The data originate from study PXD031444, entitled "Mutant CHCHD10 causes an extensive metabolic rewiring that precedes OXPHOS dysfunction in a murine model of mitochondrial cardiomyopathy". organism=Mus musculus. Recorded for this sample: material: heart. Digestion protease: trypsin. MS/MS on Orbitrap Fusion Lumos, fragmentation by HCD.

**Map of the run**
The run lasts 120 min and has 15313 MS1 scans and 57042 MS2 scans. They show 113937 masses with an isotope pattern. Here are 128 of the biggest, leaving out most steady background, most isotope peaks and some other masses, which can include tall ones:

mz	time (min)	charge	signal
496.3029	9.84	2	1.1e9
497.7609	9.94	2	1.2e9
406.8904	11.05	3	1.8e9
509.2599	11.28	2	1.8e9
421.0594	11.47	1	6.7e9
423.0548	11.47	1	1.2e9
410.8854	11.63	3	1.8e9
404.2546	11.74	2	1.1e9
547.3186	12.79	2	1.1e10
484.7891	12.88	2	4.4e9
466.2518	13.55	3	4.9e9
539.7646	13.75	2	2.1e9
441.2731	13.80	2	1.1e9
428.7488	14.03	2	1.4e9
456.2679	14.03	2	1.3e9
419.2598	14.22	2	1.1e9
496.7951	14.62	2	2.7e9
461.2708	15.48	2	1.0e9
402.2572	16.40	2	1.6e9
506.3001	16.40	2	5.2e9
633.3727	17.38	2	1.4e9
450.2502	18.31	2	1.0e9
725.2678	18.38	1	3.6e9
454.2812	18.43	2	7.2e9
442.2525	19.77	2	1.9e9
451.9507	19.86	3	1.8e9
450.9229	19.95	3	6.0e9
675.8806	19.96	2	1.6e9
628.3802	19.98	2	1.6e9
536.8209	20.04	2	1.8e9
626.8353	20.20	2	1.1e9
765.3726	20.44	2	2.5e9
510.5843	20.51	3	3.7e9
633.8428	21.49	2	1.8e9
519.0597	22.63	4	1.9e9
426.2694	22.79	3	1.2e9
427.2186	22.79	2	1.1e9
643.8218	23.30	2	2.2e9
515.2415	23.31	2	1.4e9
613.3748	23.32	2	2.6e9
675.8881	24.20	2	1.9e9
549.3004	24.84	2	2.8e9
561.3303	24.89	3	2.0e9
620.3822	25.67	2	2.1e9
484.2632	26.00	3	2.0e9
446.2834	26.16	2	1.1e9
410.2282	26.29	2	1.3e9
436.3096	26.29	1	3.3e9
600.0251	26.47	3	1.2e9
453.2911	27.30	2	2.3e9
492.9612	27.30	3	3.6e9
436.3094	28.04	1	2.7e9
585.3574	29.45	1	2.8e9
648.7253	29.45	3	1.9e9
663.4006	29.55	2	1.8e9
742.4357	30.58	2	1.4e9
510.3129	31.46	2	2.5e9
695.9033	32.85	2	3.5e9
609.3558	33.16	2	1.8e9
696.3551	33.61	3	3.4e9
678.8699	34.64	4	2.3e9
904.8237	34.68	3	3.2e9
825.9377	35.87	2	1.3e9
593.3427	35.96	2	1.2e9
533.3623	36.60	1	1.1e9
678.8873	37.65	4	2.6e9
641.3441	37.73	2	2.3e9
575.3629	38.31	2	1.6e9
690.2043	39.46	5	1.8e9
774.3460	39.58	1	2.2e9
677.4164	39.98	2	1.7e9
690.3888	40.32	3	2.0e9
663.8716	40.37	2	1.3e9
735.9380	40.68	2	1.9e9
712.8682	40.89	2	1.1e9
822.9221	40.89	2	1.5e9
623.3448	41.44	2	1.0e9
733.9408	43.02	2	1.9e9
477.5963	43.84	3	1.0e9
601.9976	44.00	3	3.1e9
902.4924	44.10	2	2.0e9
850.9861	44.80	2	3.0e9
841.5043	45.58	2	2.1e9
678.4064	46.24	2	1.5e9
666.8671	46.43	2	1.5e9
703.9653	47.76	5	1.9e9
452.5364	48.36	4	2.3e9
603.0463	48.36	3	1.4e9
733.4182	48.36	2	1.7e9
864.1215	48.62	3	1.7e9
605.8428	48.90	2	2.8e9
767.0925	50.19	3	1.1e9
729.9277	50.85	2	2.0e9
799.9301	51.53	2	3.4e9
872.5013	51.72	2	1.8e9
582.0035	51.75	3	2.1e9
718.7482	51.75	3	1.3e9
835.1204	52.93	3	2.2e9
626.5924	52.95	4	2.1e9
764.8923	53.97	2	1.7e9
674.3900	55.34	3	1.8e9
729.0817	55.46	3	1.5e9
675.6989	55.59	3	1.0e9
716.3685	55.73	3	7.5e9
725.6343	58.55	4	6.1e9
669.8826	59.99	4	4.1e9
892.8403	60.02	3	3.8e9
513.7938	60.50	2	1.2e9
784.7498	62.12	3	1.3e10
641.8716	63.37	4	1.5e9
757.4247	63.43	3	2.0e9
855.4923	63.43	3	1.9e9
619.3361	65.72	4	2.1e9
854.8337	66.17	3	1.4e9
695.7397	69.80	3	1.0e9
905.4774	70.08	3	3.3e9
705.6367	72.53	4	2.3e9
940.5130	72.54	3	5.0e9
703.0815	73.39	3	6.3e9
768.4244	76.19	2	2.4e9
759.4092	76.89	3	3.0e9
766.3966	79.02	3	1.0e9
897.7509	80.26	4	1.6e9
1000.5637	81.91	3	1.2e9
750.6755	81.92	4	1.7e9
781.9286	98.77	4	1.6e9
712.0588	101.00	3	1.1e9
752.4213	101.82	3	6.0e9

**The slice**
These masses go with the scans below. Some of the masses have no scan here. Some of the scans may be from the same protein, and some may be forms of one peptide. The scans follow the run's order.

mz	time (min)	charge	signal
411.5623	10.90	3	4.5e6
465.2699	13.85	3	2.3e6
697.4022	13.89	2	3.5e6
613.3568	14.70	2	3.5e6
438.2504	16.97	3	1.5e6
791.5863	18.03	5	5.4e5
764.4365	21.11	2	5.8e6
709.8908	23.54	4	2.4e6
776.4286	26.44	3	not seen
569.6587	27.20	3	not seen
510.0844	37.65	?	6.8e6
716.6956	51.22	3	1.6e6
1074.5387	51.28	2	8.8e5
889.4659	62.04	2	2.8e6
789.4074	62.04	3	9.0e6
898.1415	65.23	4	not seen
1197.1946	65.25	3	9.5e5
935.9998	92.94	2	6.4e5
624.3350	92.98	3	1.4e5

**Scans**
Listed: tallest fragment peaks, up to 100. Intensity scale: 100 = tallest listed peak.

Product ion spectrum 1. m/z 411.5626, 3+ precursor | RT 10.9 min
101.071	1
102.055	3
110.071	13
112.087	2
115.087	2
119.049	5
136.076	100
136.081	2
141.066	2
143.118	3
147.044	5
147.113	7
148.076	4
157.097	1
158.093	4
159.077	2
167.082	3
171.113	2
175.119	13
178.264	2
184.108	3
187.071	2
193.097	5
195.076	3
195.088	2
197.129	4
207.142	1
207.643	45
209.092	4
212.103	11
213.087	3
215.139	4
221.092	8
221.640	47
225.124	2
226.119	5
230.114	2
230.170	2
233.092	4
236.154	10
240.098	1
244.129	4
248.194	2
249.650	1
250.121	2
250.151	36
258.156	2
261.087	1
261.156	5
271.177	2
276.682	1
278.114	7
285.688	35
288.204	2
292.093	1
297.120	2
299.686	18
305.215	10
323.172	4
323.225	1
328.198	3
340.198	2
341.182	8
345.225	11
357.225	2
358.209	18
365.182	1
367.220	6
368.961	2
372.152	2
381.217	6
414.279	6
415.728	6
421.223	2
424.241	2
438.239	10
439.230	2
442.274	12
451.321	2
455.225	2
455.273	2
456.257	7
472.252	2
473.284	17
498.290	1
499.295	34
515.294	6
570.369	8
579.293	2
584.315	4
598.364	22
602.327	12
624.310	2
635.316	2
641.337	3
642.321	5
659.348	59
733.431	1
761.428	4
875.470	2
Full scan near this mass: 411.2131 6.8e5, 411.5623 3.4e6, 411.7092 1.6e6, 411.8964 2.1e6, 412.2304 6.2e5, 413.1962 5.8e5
Interpretation: [TMTpro]-DGTPGGPGIR at M+2 (confidence 75%)
From: Collagen alpha-1(III) chain (Col3a1, P08121), if the peptide is right
Interpreted peaks:
- 221.640: y4^2
- 250.151: y5^2
- 499.295: y5
- 175.119: y1
- 442.274: y4
- 345.225: y3
- 212.103: internal-PGG
- 305.215: whole tag
- 158.093: y1-17
- 328.198: y3-17
- 112.087: imm. R-17
- 271.177: y2-17
- 288.204: y2

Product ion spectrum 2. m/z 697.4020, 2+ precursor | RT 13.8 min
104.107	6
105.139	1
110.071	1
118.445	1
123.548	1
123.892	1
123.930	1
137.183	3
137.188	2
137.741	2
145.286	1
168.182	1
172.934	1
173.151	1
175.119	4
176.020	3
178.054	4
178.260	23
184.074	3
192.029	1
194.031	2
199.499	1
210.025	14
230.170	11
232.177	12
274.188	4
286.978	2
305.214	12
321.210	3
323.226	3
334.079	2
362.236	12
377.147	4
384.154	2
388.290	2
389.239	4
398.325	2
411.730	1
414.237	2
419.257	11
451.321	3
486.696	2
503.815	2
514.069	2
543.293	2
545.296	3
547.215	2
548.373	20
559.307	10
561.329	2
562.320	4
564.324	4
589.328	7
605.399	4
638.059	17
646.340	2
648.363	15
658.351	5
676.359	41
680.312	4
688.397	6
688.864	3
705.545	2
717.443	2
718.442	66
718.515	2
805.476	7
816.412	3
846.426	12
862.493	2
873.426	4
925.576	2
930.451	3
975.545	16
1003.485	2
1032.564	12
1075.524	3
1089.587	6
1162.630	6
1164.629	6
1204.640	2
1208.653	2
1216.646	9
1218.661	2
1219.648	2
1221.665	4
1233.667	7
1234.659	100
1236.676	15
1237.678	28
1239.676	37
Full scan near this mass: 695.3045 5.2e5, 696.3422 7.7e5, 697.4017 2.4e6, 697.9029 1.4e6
Interpretation: [TMTpro]-GGP[Oxidation]GSP[Oxidation]GPK[TMTpro] (confidence 90%)
From: Collagen alpha-1(III) chain (Col3a1, P08121)
Interpreted peaks:
- 718.442: y4
- 676.359: b5
- 548.373: y2
- 975.545: y7
- 648.363: a5
- 846.426: b7
- 362.236: b1
- 1032.564: y8
- 305.214: whole tag
- 419.257: b2
- 589.328: b4
- 805.476: y5
- 688.397: precursor-18^2
- 658.351: b5-18
- 605.399: y3
- 451.321: y1
- 862.493: y6
- 561.329: a4

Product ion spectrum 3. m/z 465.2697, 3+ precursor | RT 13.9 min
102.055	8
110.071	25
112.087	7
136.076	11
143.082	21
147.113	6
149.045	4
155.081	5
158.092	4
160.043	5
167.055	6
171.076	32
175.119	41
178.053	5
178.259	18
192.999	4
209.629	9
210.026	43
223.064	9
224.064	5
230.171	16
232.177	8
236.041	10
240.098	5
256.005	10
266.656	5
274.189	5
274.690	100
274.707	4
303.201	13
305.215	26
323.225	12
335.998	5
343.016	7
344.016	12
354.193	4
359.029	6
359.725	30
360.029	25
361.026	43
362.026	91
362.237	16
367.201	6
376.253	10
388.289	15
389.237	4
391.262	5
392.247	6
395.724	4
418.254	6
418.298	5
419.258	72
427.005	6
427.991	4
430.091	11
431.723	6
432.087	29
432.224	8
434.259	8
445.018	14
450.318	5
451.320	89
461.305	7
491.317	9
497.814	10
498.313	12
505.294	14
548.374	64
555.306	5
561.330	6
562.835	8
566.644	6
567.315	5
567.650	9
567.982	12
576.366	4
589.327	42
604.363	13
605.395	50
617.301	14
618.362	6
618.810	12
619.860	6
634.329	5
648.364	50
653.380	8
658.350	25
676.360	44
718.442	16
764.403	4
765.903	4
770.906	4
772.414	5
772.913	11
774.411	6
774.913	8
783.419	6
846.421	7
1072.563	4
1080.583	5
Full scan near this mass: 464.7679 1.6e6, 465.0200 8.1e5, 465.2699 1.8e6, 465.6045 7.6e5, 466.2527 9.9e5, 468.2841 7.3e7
Same neutral mass as scan 2, in a different charge state and at about the same time. Shared peaks include that scan's b2, b4, b5, b7, y1, y2, y3 and y4.
Interpretation: [TMTpro]-GGP[Oxidation]GSP[Oxidation]GPK[TMTpro] (confidence 75%)
From: Collagen alpha-1(III) chain (Col3a1, P08121), if the peptide is right
Interpreted peaks:
- 274.690: y2^2
- 451.320: y1
- 419.258: b2
- 548.374: y2
- 648.364: a5
- 605.395: y3
- 676.360: b5
- 589.327: b4
- 359.725: y4^2
- 305.215: whole tag
- 658.350: b5-18
- 718.442: y4
- 362.237: b1
- 303.201: y3^2
- 846.421: b7
- 561.330: a4
- 391.262: a2

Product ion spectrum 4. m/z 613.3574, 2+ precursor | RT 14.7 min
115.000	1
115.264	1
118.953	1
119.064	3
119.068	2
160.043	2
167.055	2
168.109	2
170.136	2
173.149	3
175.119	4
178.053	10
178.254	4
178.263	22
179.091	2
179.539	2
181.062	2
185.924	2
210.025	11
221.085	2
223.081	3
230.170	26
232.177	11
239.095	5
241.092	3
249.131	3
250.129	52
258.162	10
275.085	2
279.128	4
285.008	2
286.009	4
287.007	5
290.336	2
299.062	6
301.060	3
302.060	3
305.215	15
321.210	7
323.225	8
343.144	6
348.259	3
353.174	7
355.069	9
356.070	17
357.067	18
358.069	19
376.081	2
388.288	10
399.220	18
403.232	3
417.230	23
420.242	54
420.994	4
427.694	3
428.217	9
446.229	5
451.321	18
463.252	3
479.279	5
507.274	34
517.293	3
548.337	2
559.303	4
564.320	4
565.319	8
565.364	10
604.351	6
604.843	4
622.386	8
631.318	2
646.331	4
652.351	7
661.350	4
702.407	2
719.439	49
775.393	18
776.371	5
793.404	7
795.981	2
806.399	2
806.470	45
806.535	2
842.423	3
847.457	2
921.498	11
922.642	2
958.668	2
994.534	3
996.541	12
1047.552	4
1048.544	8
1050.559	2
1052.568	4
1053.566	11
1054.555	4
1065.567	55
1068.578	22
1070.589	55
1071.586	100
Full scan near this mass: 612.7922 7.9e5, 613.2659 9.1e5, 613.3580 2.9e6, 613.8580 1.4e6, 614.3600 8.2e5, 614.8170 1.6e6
Interpretation: no confident match

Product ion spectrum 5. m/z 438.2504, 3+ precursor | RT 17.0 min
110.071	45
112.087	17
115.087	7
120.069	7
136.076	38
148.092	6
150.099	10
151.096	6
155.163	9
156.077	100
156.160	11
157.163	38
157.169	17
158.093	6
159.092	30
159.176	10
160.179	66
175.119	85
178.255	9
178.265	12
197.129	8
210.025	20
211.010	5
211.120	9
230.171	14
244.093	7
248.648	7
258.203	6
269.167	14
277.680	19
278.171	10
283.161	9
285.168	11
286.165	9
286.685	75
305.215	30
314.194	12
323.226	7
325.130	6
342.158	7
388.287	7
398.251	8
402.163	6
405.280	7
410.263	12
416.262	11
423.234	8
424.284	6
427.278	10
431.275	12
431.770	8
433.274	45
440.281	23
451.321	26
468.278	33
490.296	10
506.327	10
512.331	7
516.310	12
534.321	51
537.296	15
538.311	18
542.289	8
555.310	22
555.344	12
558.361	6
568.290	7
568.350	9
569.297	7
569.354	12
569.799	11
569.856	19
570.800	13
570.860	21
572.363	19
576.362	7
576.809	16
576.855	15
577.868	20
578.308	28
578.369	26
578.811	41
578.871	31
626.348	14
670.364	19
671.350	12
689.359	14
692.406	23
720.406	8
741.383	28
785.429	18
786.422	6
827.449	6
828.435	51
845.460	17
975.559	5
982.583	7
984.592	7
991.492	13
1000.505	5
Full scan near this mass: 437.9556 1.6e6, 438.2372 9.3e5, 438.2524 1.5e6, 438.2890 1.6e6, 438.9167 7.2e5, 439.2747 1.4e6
Interpretation: [TMTpro]-YSADQIRR (confidence 99%)
From: Ubiquitin-protein ligase E3A (Ube3a, O08759)
Interpreted peaks:
- 175.119: y1
- 286.685: y4^2
- 828.435: y7-17
- 136.076: imm. Y
- 468.278: b1
- 305.215: whole tag
- 440.281: a1
- 555.310: b2
- 572.363: y4
- 670.364: y5-17
- 845.460: y7
- 112.087: imm. R-17
- 537.296: b2-18
- 626.348: b3
- 314.194: y2-17
- 278.171: y4-17^2
- 427.278: y3-17
- 398.251: internal-QIR
- 423.234: y7^2
- 158.093: y1-17
- 402.163: internal-SADQ
- 827.449: y7-18

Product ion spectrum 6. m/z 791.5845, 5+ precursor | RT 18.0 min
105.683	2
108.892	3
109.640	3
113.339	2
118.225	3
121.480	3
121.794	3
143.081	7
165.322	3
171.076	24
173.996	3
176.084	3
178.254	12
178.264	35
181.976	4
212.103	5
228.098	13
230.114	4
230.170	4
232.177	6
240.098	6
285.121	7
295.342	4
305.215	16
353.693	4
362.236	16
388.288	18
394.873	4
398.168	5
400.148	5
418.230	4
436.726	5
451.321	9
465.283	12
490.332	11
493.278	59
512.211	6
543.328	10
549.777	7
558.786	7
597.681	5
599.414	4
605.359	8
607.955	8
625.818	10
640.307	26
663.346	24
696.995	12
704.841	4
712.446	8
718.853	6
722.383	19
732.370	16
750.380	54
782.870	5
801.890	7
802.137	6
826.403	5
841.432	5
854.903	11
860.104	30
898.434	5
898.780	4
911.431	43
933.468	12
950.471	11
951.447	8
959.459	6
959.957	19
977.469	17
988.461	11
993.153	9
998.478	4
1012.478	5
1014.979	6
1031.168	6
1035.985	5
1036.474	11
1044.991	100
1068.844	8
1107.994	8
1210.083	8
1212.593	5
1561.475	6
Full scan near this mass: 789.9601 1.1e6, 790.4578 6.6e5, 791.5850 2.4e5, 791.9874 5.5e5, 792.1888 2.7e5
Interpretation: [TMTpro]-GMP[Oxidation]GSP[Oxidation]GGP[Oxidation]GNDGK[TMTpro]P[Oxidation]GPP[Oxidation]GSQGESGRP[Oxidation]GP[Oxidation]PGPSGPR (confidence 40%)
From: Collagen alpha-1(III) chain (Col3a1, P08121), if the peptide is right
Interpreted peaks:
- 1044.991: y22^2
- 493.278: b2
- 750.380: b5
- 911.431: y19^2
- 860.104: y24^3
- 640.307: y20^3
- 663.346: b4
- 171.076: internal-P[Oxidation]G
- 959.957: y20^2
- 722.383: a5
- 977.469: b8
- 362.236: b1
- 732.370: b5-18
- 305.215: whole tag
- 228.098: internal-P[Oxidation]GG
- 933.468: b14^2
- 696.995: y22^3
- 465.283: a2
- 950.471: y10
- 1036.474: y22-17^2
- 854.903: y18^2
- 490.332: internal-GK[TMTpro]
- 988.461: y21^2
- 625.818: y13^2
- 993.153: y28^3
- 1068.844: y31^3
- 605.359: internal-DGK[TMTpro]
- 951.447: y20-17^2
- 607.955: y19^3
- 143.081: internal-P[Oxidation]G-28
- 285.121: internal-P[Oxidation]GN
- 1031.168: y30^3
- 959.459: b8-18
- 512.211: internal-P[Oxidation]GGP[Oxidation]GN
- 718.853: y15^2
- 782.870: y16^2
- 398.168: internal-P[Oxidation]GGP[Oxidation]G
- 400.148: internal-P[Oxidation]GND
- 1035.985: y22-18^2
- 826.403: y17^2

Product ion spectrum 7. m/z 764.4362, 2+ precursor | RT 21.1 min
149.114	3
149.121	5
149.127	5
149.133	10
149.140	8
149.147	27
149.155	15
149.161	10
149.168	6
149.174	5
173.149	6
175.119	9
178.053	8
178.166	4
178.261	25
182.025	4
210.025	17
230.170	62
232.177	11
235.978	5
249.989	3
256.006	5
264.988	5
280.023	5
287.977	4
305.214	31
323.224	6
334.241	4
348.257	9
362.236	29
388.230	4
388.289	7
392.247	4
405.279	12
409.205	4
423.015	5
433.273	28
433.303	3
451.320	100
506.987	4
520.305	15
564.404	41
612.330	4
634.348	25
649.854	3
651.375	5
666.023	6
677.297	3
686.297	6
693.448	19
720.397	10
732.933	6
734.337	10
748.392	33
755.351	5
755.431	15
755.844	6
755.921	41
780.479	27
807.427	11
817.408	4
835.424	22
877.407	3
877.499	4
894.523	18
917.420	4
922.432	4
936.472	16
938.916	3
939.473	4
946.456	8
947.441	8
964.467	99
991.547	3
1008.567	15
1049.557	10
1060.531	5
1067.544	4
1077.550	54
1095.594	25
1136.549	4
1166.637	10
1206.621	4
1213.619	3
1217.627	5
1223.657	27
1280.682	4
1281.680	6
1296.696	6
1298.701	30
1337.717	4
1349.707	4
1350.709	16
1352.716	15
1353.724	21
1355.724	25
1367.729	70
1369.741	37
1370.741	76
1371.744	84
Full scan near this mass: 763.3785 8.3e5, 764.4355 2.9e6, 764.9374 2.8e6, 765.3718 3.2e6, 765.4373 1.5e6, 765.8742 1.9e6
Interpretation: [TMTpro]-GASNNSEIK[TMTpro] (confidence 99%)
From: Ubiquitin-protein ligase E3A (Ube3a, O08759)
Interpreted peaks:
- 451.320: y1
- 964.467: b7
- 1077.550: b8
- 564.404: y2
- 755.921: precursor-17^2
- 748.392: b5
- 305.214: whole tag
- 362.236: b1
- 433.273: b2
- 780.479: y4
- 634.348: b4
- 1095.594: y7
- 835.424: b6
- 693.448: y3
- 894.523: y5
- 936.472: a7
- 1008.567: y6
- 520.305: b3
- 755.431: precursor-18^2
- 405.279: a2
- 807.427: a6
- 1166.637: y8
- 1049.557: a8
- 720.397: a5
- 946.456: b7-18
- 947.441: b7-17
- 1060.531: b8-17
- 877.499: y5-17
- 817.408: b6-18
- 334.241: a1
- 991.547: y6-17

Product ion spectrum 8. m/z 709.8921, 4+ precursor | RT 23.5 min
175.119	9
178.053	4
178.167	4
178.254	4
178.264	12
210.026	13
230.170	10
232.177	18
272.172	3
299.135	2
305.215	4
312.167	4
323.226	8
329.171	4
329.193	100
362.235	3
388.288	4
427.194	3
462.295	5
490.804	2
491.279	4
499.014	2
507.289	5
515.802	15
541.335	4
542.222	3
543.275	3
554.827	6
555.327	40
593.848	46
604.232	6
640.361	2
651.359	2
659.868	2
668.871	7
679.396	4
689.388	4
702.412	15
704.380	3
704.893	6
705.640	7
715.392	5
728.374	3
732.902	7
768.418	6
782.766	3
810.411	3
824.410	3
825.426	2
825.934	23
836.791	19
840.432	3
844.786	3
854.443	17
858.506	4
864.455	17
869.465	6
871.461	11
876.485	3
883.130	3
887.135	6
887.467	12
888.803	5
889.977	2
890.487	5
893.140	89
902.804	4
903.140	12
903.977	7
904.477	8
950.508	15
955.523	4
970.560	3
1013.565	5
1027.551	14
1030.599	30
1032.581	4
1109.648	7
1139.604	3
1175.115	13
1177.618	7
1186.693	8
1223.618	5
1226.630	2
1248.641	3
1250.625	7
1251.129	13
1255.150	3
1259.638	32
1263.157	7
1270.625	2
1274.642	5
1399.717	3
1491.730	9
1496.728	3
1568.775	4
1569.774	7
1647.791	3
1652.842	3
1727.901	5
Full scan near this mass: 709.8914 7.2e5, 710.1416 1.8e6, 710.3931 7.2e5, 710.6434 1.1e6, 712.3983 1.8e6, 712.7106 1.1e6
Interpretation: [TMTpro]-GEK[TMTpro]GEP[Oxidation]GGAGADGVPGK[TMTpro]DGPR (confidence 75%)
From: Collagen alpha-1(III) chain (Col3a1, P08121), if the peptide is right
Interpreted peaks:
- 329.193: y3
- 593.848: y9^2
- 555.327: b5^2
- 1030.599: y7
- 825.934: b12^2
- 836.791: b18^3
- 854.443: b13^2
- 864.455: y16^2
- 702.412: internal-PGK[TMTpro]D
- 515.802: y7^2
- 175.119: y1
- 1186.693: y9
- 904.477: b14^2 isotope
- 668.871: b8^2
- 732.902: b10^2
- 1109.648: b5
- 903.977: b14^2
- 705.640: precursor-17^4
- 768.418: b11^2
- 462.295: b3^2
- 507.289: y7-17^2
- 715.392: y12^2
- 1727.901: y16
- 1013.565: y7-17
- 491.279: b2
- 305.215: whole tag
- 858.506: y5-18
- 312.167: y3-17
- 362.235: b1
- 427.194: y4-17
- 272.172: y2
- 782.766: y19^3
- 640.361: b7^2
- 659.868: b8-18^2
- 490.804: b4^2
- 651.359: y10^2
- 299.135: internal-P[Oxidation]GGA

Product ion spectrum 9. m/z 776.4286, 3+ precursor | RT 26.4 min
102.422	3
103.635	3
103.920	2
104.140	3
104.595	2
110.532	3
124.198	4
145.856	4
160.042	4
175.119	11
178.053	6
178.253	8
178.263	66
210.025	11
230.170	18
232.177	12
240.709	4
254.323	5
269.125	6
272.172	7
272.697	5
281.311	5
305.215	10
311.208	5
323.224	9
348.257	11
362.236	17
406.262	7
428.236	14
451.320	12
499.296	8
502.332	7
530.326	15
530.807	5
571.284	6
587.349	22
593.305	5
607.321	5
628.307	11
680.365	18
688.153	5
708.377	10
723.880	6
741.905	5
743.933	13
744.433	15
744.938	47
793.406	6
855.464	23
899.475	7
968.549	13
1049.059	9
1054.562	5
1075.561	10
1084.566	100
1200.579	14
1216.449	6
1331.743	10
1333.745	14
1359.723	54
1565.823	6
Interpretation: [TMTpro]-GPAGPNGIP[Oxidation]GEK[TMTpro]GPP[Oxidation]GER (confidence 70%); or [TMTpro]-GPAGPNGIP[Oxidation]GEK[TMTpro]GP[Oxidation]PGER (confidence 5%)
These differ only in where the modification sits.
From: Collagen alpha-1(III) chain (Col3a1, P08121), if the peptide is right
Interpreted peaks (first sequence):
- 1359.723: y10
- 855.464: b7
- 587.349: b4
- 680.365: y10^2
- 362.236: b1
- 530.326: b3
- 968.549: b8
- 628.307: y6
- 175.119: y1
- 305.215: whole tag
- 899.475: y15^2
- 502.332: a3
- 571.284: y5
- 269.125: internal-GPN
- 530.807: y7^2

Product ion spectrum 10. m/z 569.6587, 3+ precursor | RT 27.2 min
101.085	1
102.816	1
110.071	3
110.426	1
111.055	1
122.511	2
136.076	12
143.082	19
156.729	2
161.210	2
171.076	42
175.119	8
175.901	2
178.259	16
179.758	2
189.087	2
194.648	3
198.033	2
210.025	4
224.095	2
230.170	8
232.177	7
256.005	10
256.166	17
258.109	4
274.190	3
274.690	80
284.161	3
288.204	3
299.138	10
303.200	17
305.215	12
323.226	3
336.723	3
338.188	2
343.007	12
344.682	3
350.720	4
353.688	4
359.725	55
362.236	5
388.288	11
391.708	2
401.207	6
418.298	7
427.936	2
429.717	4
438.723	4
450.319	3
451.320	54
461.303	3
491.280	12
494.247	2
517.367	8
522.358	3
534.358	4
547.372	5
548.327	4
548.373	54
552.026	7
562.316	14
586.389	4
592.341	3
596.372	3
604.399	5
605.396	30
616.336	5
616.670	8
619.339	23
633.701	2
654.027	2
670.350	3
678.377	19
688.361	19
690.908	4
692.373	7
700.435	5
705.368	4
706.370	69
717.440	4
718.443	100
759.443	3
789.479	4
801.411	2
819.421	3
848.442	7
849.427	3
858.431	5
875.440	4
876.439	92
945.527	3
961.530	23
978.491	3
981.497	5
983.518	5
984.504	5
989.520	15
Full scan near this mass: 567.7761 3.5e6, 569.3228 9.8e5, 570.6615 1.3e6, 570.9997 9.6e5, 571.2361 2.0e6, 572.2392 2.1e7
Interpretation: [TMTpro]-GEAGSP[Oxidation]GIP[Oxidation]GPK[TMTpro] (confidence 90%)
From: Collagen alpha-1(III) chain (Col3a1, P08121)
Interpreted peaks:
- 718.443: y4
- 876.439: b7
- 274.690: y2^2
- 706.370: b5
- 359.725: y4^2
- 451.320: y1
- 548.373: y2
- 171.076: internal-P[Oxidation]G
- 605.396: y3
- 961.530: a8
- 619.339: b4
- 143.082: internal-P[Oxidation]G-28
- 688.361: b5-18
- 678.377: a5
- 303.200: y3^2
- 989.520: b8
- 562.316: b3
- 305.215: whole tag
- 491.280: b2
- 848.442: a7
- 858.431: b7-18
- 700.435: y4-18
- 362.236: b1
- 258.109: internal-EAG
- 819.421: b6
- 284.161: internal-P[Oxidation]GI
- 801.411: b6-18

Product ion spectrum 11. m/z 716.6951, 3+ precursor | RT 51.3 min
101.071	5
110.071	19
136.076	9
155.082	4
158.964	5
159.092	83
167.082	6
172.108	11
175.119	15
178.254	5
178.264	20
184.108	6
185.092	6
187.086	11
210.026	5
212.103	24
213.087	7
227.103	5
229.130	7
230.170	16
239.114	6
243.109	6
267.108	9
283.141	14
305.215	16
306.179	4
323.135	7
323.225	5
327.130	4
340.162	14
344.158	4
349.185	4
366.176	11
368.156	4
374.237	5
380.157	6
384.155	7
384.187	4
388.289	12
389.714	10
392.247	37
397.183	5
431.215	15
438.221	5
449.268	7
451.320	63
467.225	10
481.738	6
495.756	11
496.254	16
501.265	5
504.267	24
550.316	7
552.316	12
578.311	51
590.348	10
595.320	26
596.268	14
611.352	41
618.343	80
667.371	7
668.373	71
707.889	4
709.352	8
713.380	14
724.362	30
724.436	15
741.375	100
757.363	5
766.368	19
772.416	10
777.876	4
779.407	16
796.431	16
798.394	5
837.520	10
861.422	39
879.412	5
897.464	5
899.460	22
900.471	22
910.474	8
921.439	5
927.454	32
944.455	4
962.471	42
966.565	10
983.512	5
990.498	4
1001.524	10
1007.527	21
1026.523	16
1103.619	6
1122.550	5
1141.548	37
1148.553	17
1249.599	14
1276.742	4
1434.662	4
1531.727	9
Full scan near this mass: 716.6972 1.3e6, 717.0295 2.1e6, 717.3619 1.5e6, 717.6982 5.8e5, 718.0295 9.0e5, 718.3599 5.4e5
Interpretation: [TMTpro]-SGEYWVDPNQGC[Carbamidomethyl]K[TMTpro] (confidence 99%)
From: Collagen alpha-1(III) chain (Col3a1, P08121)
Interpreted peaks:
- 741.375: b4
- 159.092: imm. W
- 668.373: y3
- 451.320: y1
- 578.311: b3
- 611.352: y2
- 392.247: b1
- 1141.548: b7
- 927.454: b5
- 212.103: internal-PN
- 504.267: y6^2
- 899.460: a5
- 1007.527: y6
- 1026.523: b6
- 779.407: y4-17
- 796.431: y4
- 305.215: whole tag
- 340.162: internal-PNQ
- 713.380: a4
- 495.756: y6-17^2
- 136.076: imm. Y
- 910.474: y5
- 550.316: a3
- 213.087: internal-DP
- 449.268: b2
- 185.092: internal-DP-28
- 243.109: internal-NQ
- 184.108: internal-PN-28
- 101.071: imm. Q
- 1122.550: y7
- 397.183: internal-PNQG
- 327.130: internal-DPN
- 990.498: y6-17
- 306.179: y2^2
Apparently also in the isolation window: [TMTpro]-SPEPGQTWTHEVFSSR (3+), giving y1 175.119, y3 349.185, y4 496.254, y5 595.320, b3 618.343, y6 724.362, b5 772.416, y7 861.422, b6 900.471, y8 962.471, b7 1001.524, y9 1148.553, y10 1249.599, y13 1531.727

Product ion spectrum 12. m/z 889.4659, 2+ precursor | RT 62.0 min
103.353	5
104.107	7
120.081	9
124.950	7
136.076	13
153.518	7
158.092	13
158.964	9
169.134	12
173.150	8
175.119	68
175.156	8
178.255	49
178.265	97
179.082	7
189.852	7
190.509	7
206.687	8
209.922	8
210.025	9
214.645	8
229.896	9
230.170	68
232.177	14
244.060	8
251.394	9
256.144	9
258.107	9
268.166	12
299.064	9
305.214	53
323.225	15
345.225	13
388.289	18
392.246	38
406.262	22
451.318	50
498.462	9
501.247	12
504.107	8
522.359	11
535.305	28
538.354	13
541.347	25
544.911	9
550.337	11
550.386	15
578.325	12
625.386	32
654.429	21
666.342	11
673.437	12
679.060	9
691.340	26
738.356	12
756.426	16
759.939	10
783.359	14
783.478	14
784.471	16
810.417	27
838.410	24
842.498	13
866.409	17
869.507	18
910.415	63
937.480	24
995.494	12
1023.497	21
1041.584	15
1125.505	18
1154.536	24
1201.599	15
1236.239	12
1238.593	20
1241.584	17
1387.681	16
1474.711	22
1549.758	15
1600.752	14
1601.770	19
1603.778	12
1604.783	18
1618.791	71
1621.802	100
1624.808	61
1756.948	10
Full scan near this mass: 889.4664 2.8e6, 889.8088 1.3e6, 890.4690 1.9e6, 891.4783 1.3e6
Interpretation: [TMTpro]-SWC[Carbamidomethyl]QEELPVAVR (confidence 90%)
From: Stalled ribosome sensor GCN1 (Gcn1, E9PVA8)
Interpreted peaks:
- 175.119: y1
- 305.214: whole tag
- 392.246: b1
- 541.347: y5
- 654.429: y6
- 866.409: b4
- 783.478: y7
- 158.092: y1-17
- 345.225: y3
- 738.356: b3
- 578.325: b2

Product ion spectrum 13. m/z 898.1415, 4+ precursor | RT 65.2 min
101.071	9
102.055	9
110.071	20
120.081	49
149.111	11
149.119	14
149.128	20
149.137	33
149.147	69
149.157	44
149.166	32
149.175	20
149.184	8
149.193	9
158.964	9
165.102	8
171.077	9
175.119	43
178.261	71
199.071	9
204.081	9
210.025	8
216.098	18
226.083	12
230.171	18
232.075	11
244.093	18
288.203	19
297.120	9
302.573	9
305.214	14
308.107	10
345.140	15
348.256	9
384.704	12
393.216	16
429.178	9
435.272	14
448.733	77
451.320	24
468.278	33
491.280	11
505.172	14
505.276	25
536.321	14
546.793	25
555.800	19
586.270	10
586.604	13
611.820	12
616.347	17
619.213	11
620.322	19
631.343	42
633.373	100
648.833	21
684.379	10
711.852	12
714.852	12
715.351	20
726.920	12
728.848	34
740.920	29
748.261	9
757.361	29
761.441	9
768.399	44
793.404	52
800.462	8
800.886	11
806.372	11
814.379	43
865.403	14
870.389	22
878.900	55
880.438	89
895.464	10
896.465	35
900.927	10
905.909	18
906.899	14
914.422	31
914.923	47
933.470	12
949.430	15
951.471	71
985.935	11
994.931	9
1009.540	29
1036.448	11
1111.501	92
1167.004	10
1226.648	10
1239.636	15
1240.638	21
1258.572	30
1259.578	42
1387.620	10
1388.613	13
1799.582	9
Interpretation: [TMTpro]-YYHQLTEGC[Carbamidomethyl]GNEAC[Carbamidomethyl]TNEFC[Carbamidomethyl]ASC[Carbamidomethyl]PTFLR (confidence 90%)
From: Ubiquitin-protein ligase E3A (Ube3a, O08759)
Interpreted peaks:
- 633.373: y5
- 1111.501: y9
- 880.438: y7
- 448.733: b4^2
- 951.471: y8
- 878.900: b12^2
- 793.404: y6
- 120.081: imm. F
- 914.923: b13^2 isotope
- 768.399: b3
- 814.379: b11^2
- 175.119: y1
- 631.343: b2
- 1259.578: y10 isotope
- 896.465: b4
- 728.848: b9^2
- 468.278: b1
- 914.422: b13^2
- 1258.572: y10
- 757.361: b10^2
- 1009.540: b5
- 546.793: b6-18^2
- 505.276: b5^2
- 870.389: b12-17^2
- 1240.638: b7 isotope
- 648.833: b8^2
- 110.071: imm. H
- 555.800: b6^2
- 620.322: b7^2
- 288.203: y2
- 905.909: b13-17^2
- 216.098: internal-TN
- 244.093: internal-NE
- 616.347: y5-17
- 1239.636: b7
- 345.140: internal-TNE
- 505.172: internal-C[Carbamidomethyl]TNE
- 305.214: whole tag
- 536.321: y4
- 435.272: y3
- 1388.613: y11 isotope
- 384.704: b3^2
- 933.470: y8-18
- 226.083: internal-NE-18
- 1036.448: b15-17^2
- 232.075: internal-AC[Carbamidomethyl]
- 1387.620: y11
- 308.107: internal-FC[Carbamidomethyl]
- 101.071: imm. Q
- 102.055: imm. E
- 204.081: internal-AC[Carbamidomethyl]-28

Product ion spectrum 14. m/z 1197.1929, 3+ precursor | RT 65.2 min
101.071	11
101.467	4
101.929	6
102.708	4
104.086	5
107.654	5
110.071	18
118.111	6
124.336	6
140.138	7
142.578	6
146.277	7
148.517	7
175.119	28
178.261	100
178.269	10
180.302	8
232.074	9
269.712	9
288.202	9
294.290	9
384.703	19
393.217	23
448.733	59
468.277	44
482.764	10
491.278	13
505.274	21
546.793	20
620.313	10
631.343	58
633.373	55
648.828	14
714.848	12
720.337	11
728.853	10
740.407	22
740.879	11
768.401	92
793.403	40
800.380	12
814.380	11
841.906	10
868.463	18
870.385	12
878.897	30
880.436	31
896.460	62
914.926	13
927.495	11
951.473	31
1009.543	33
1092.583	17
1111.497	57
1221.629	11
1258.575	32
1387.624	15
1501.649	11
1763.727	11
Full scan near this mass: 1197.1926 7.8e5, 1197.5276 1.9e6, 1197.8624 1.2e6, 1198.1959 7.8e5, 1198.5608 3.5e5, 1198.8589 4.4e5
Same neutral mass as scan 13, in a different charge state and at about the same time. The peaks in common include scan 13's y2, y5, y6, y7, y8, y9, y10 and y11.
Interpretation: [TMTpro]-YYHQLTEGC[Carbamidomethyl]GNEAC[Carbamidomethyl]TNEFC[Carbamidomethyl]ASC[Carbamidomethyl]PTFLR (confidence 99%)
From: Ubiquitin-protein ligase E3A (Ube3a, O08759)
Interpreted peaks:
- 768.401: b3
- 896.460: b4
- 448.733: b4^2
- 631.343: b2
- 1111.497: y9
- 633.373: y5
- 468.277: b1
- 793.403: y6
- 1009.543: b5
- 1258.575: y10
- 951.473: y8
- 880.436: y7
- 878.897: b12^2
- 175.119: y1
- 740.407: a3
- 505.274: b5^2
- 546.793: b6-18^2
- 384.703: b3^2
- 110.071: imm. H
- 868.463: a4
- 1092.583: b6-18
- 1387.624: y11
- 648.828: b8^2
- 870.385: b12-17^2
- 720.337: b9-17^2
- 1221.629: b7-18
- 1501.649: y12
- 814.380: b11^2
- 101.071: imm. Q
- 728.853: b9^2
- 620.313: b7^2
- 288.202: y2
- 232.074: internal-AC[Carbamidomethyl]

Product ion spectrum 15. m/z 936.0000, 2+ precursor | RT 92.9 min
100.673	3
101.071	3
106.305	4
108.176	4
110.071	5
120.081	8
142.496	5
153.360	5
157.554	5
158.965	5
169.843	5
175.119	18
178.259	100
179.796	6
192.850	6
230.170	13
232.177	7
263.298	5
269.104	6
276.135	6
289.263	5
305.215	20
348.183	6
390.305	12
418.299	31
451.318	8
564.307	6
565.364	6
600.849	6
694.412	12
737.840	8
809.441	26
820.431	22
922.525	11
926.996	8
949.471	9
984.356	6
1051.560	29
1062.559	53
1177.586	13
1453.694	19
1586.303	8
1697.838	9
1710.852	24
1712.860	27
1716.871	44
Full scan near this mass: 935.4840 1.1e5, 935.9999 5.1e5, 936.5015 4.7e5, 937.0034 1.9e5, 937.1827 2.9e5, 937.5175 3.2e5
Interpretation: [TMTpro]-LFEDLEFQQLER (confidence 99%)
From: Pleckstrin homology-like domain family B member 1 (Phldb1, Q6PDH0)
Interpreted peaks:
- 1062.559: y8
- 418.299: b1
- 1051.560: b6
- 809.441: b4
- 820.431: y6
- 305.215: whole tag
- 1453.694: y11
- 175.119: y1
- 1177.586: y9
- 390.305: a1
- 694.412: b3
- 922.525: b5
- 949.471: y7
- 926.996: precursor-18^2
- 120.081: imm. F
- 565.364: b2
- 276.135: internal-FQ
- 101.071: imm. Q

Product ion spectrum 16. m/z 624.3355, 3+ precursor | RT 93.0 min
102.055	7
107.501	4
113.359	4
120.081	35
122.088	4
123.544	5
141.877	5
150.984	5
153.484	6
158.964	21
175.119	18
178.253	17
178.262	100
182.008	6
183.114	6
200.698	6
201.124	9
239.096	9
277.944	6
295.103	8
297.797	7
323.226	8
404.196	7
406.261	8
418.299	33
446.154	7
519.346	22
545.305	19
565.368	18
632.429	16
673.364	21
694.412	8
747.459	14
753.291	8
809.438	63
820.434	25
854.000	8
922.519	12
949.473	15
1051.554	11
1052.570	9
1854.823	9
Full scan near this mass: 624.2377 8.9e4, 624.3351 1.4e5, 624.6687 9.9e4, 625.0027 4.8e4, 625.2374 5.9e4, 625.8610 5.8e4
The same neutral mass as scan 15, in a different charge state and at about the same time. The peaks in common include that scan's b1, b2, b3, b4, b5, y1, y6 and y7.
Interpretation: [TMTpro]-LFEDLEFQQLER (confidence 99%)
From: Pleckstrin homology-like domain family B member 1 (Phldb1, Q6PDH0)
Interpreted peaks:
- 809.438: b4
- 120.081: imm. F
- 418.299: b1
- 820.434: y6
- 673.364: y5
- 545.305: y4
- 565.368: b2
- 175.119: y1
- 949.473: y7
- 922.519: b5
- 694.412: b3
- 102.055: imm. E
- 404.196: internal-FQQ

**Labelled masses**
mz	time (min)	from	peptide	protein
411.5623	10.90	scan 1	[TMTpro]-DGTPGGPGIR at M+2 (uncertain)	Col3a1, if the peptide is right
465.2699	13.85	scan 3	[TMTpro]-GGP[Oxidation]GSP[Oxidation]GPK[TMTpro] (uncertain)	Col3a1, if the peptide is right
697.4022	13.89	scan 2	[TMTpro]-GGP[Oxidation]GSP[Oxidation]GPK[TMTpro]	Col3a1
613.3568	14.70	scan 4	unassigned	-
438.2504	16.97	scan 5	[TMTpro]-YSADQIRR	Ube3a
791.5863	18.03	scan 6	[TMTpro]-GMP[Oxidation]GSP[Oxidation]GGP[Oxidation]GNDGK[TMTpro]P[Oxidation]GPP[Oxidation]GSQGESGRP[Oxidation]GP[Oxidation]PGPSGPR (only a guess)	Col3a1, if the peptide is right
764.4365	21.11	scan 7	[TMTpro]-GASNNSEIK[TMTpro]	Ube3a
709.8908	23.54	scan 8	[TMTpro]-GEK[TMTpro]GEP[Oxidation]GGAGADGVPGK[TMTpro]DGPR (uncertain)	Col3a1, if the peptide is right
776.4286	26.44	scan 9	[TMTpro]-GPAGPNGIP[Oxidation]GEK[TMTpro]GPP[Oxidation]GER (uncertain)	Col3a1, if the peptide is right
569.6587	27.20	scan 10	[TMTpro]-GEAGSP[Oxidation]GIP[Oxidation]GPK[TMTpro]	Col3a1
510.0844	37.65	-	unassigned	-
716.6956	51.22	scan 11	[TMTpro]-SGEYWVDPNQGC[Carbamidomethyl]K[TMTpro]	Col3a1
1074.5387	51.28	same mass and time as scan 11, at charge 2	[TMTpro]-SGEYWVDPNQGC[Carbamidomethyl]K[TMTpro]	Col3a1
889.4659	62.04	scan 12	[TMTpro]-SWC[Carbamidomethyl]QEELPVAVR	Gcn1
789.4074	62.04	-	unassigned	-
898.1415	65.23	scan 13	[TMTpro]-YYHQLTEGC[Carbamidomethyl]GNEAC[Carbamidomethyl]TNEFC[Carbamidomethyl]ASC[Carbamidomethyl]PTFLR	Ube3a
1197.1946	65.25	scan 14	[TMTpro]-YYHQLTEGC[Carbamidomethyl]GNEAC[Carbamidomethyl]TNEFC[Carbamidomethyl]ASC[Carbamidomethyl]PTFLR	Ube3a
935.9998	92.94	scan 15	[TMTpro]-LFEDLEFQQLER	Phldb1
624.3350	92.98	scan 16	[TMTpro]-LFEDLEFQQLER	Phldb1

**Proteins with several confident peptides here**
- Scans 2, 10 and 11: 3 peptides of Collagen alpha-1(III) chain (Col3a1, P08121). These scans cover residues 449-460, 731-739 and 1272-1284 of its 1464 residues. Scans 1, 3, 6, 8 and 9 may belong here too.
- Scans 5, 7, 13 and 14: 3 peptides of Ubiquitin-protein ligase E3A (Ube3a, O08759). These scans cover residues 34-60, 100-108 and 326-333 of its 870 residues.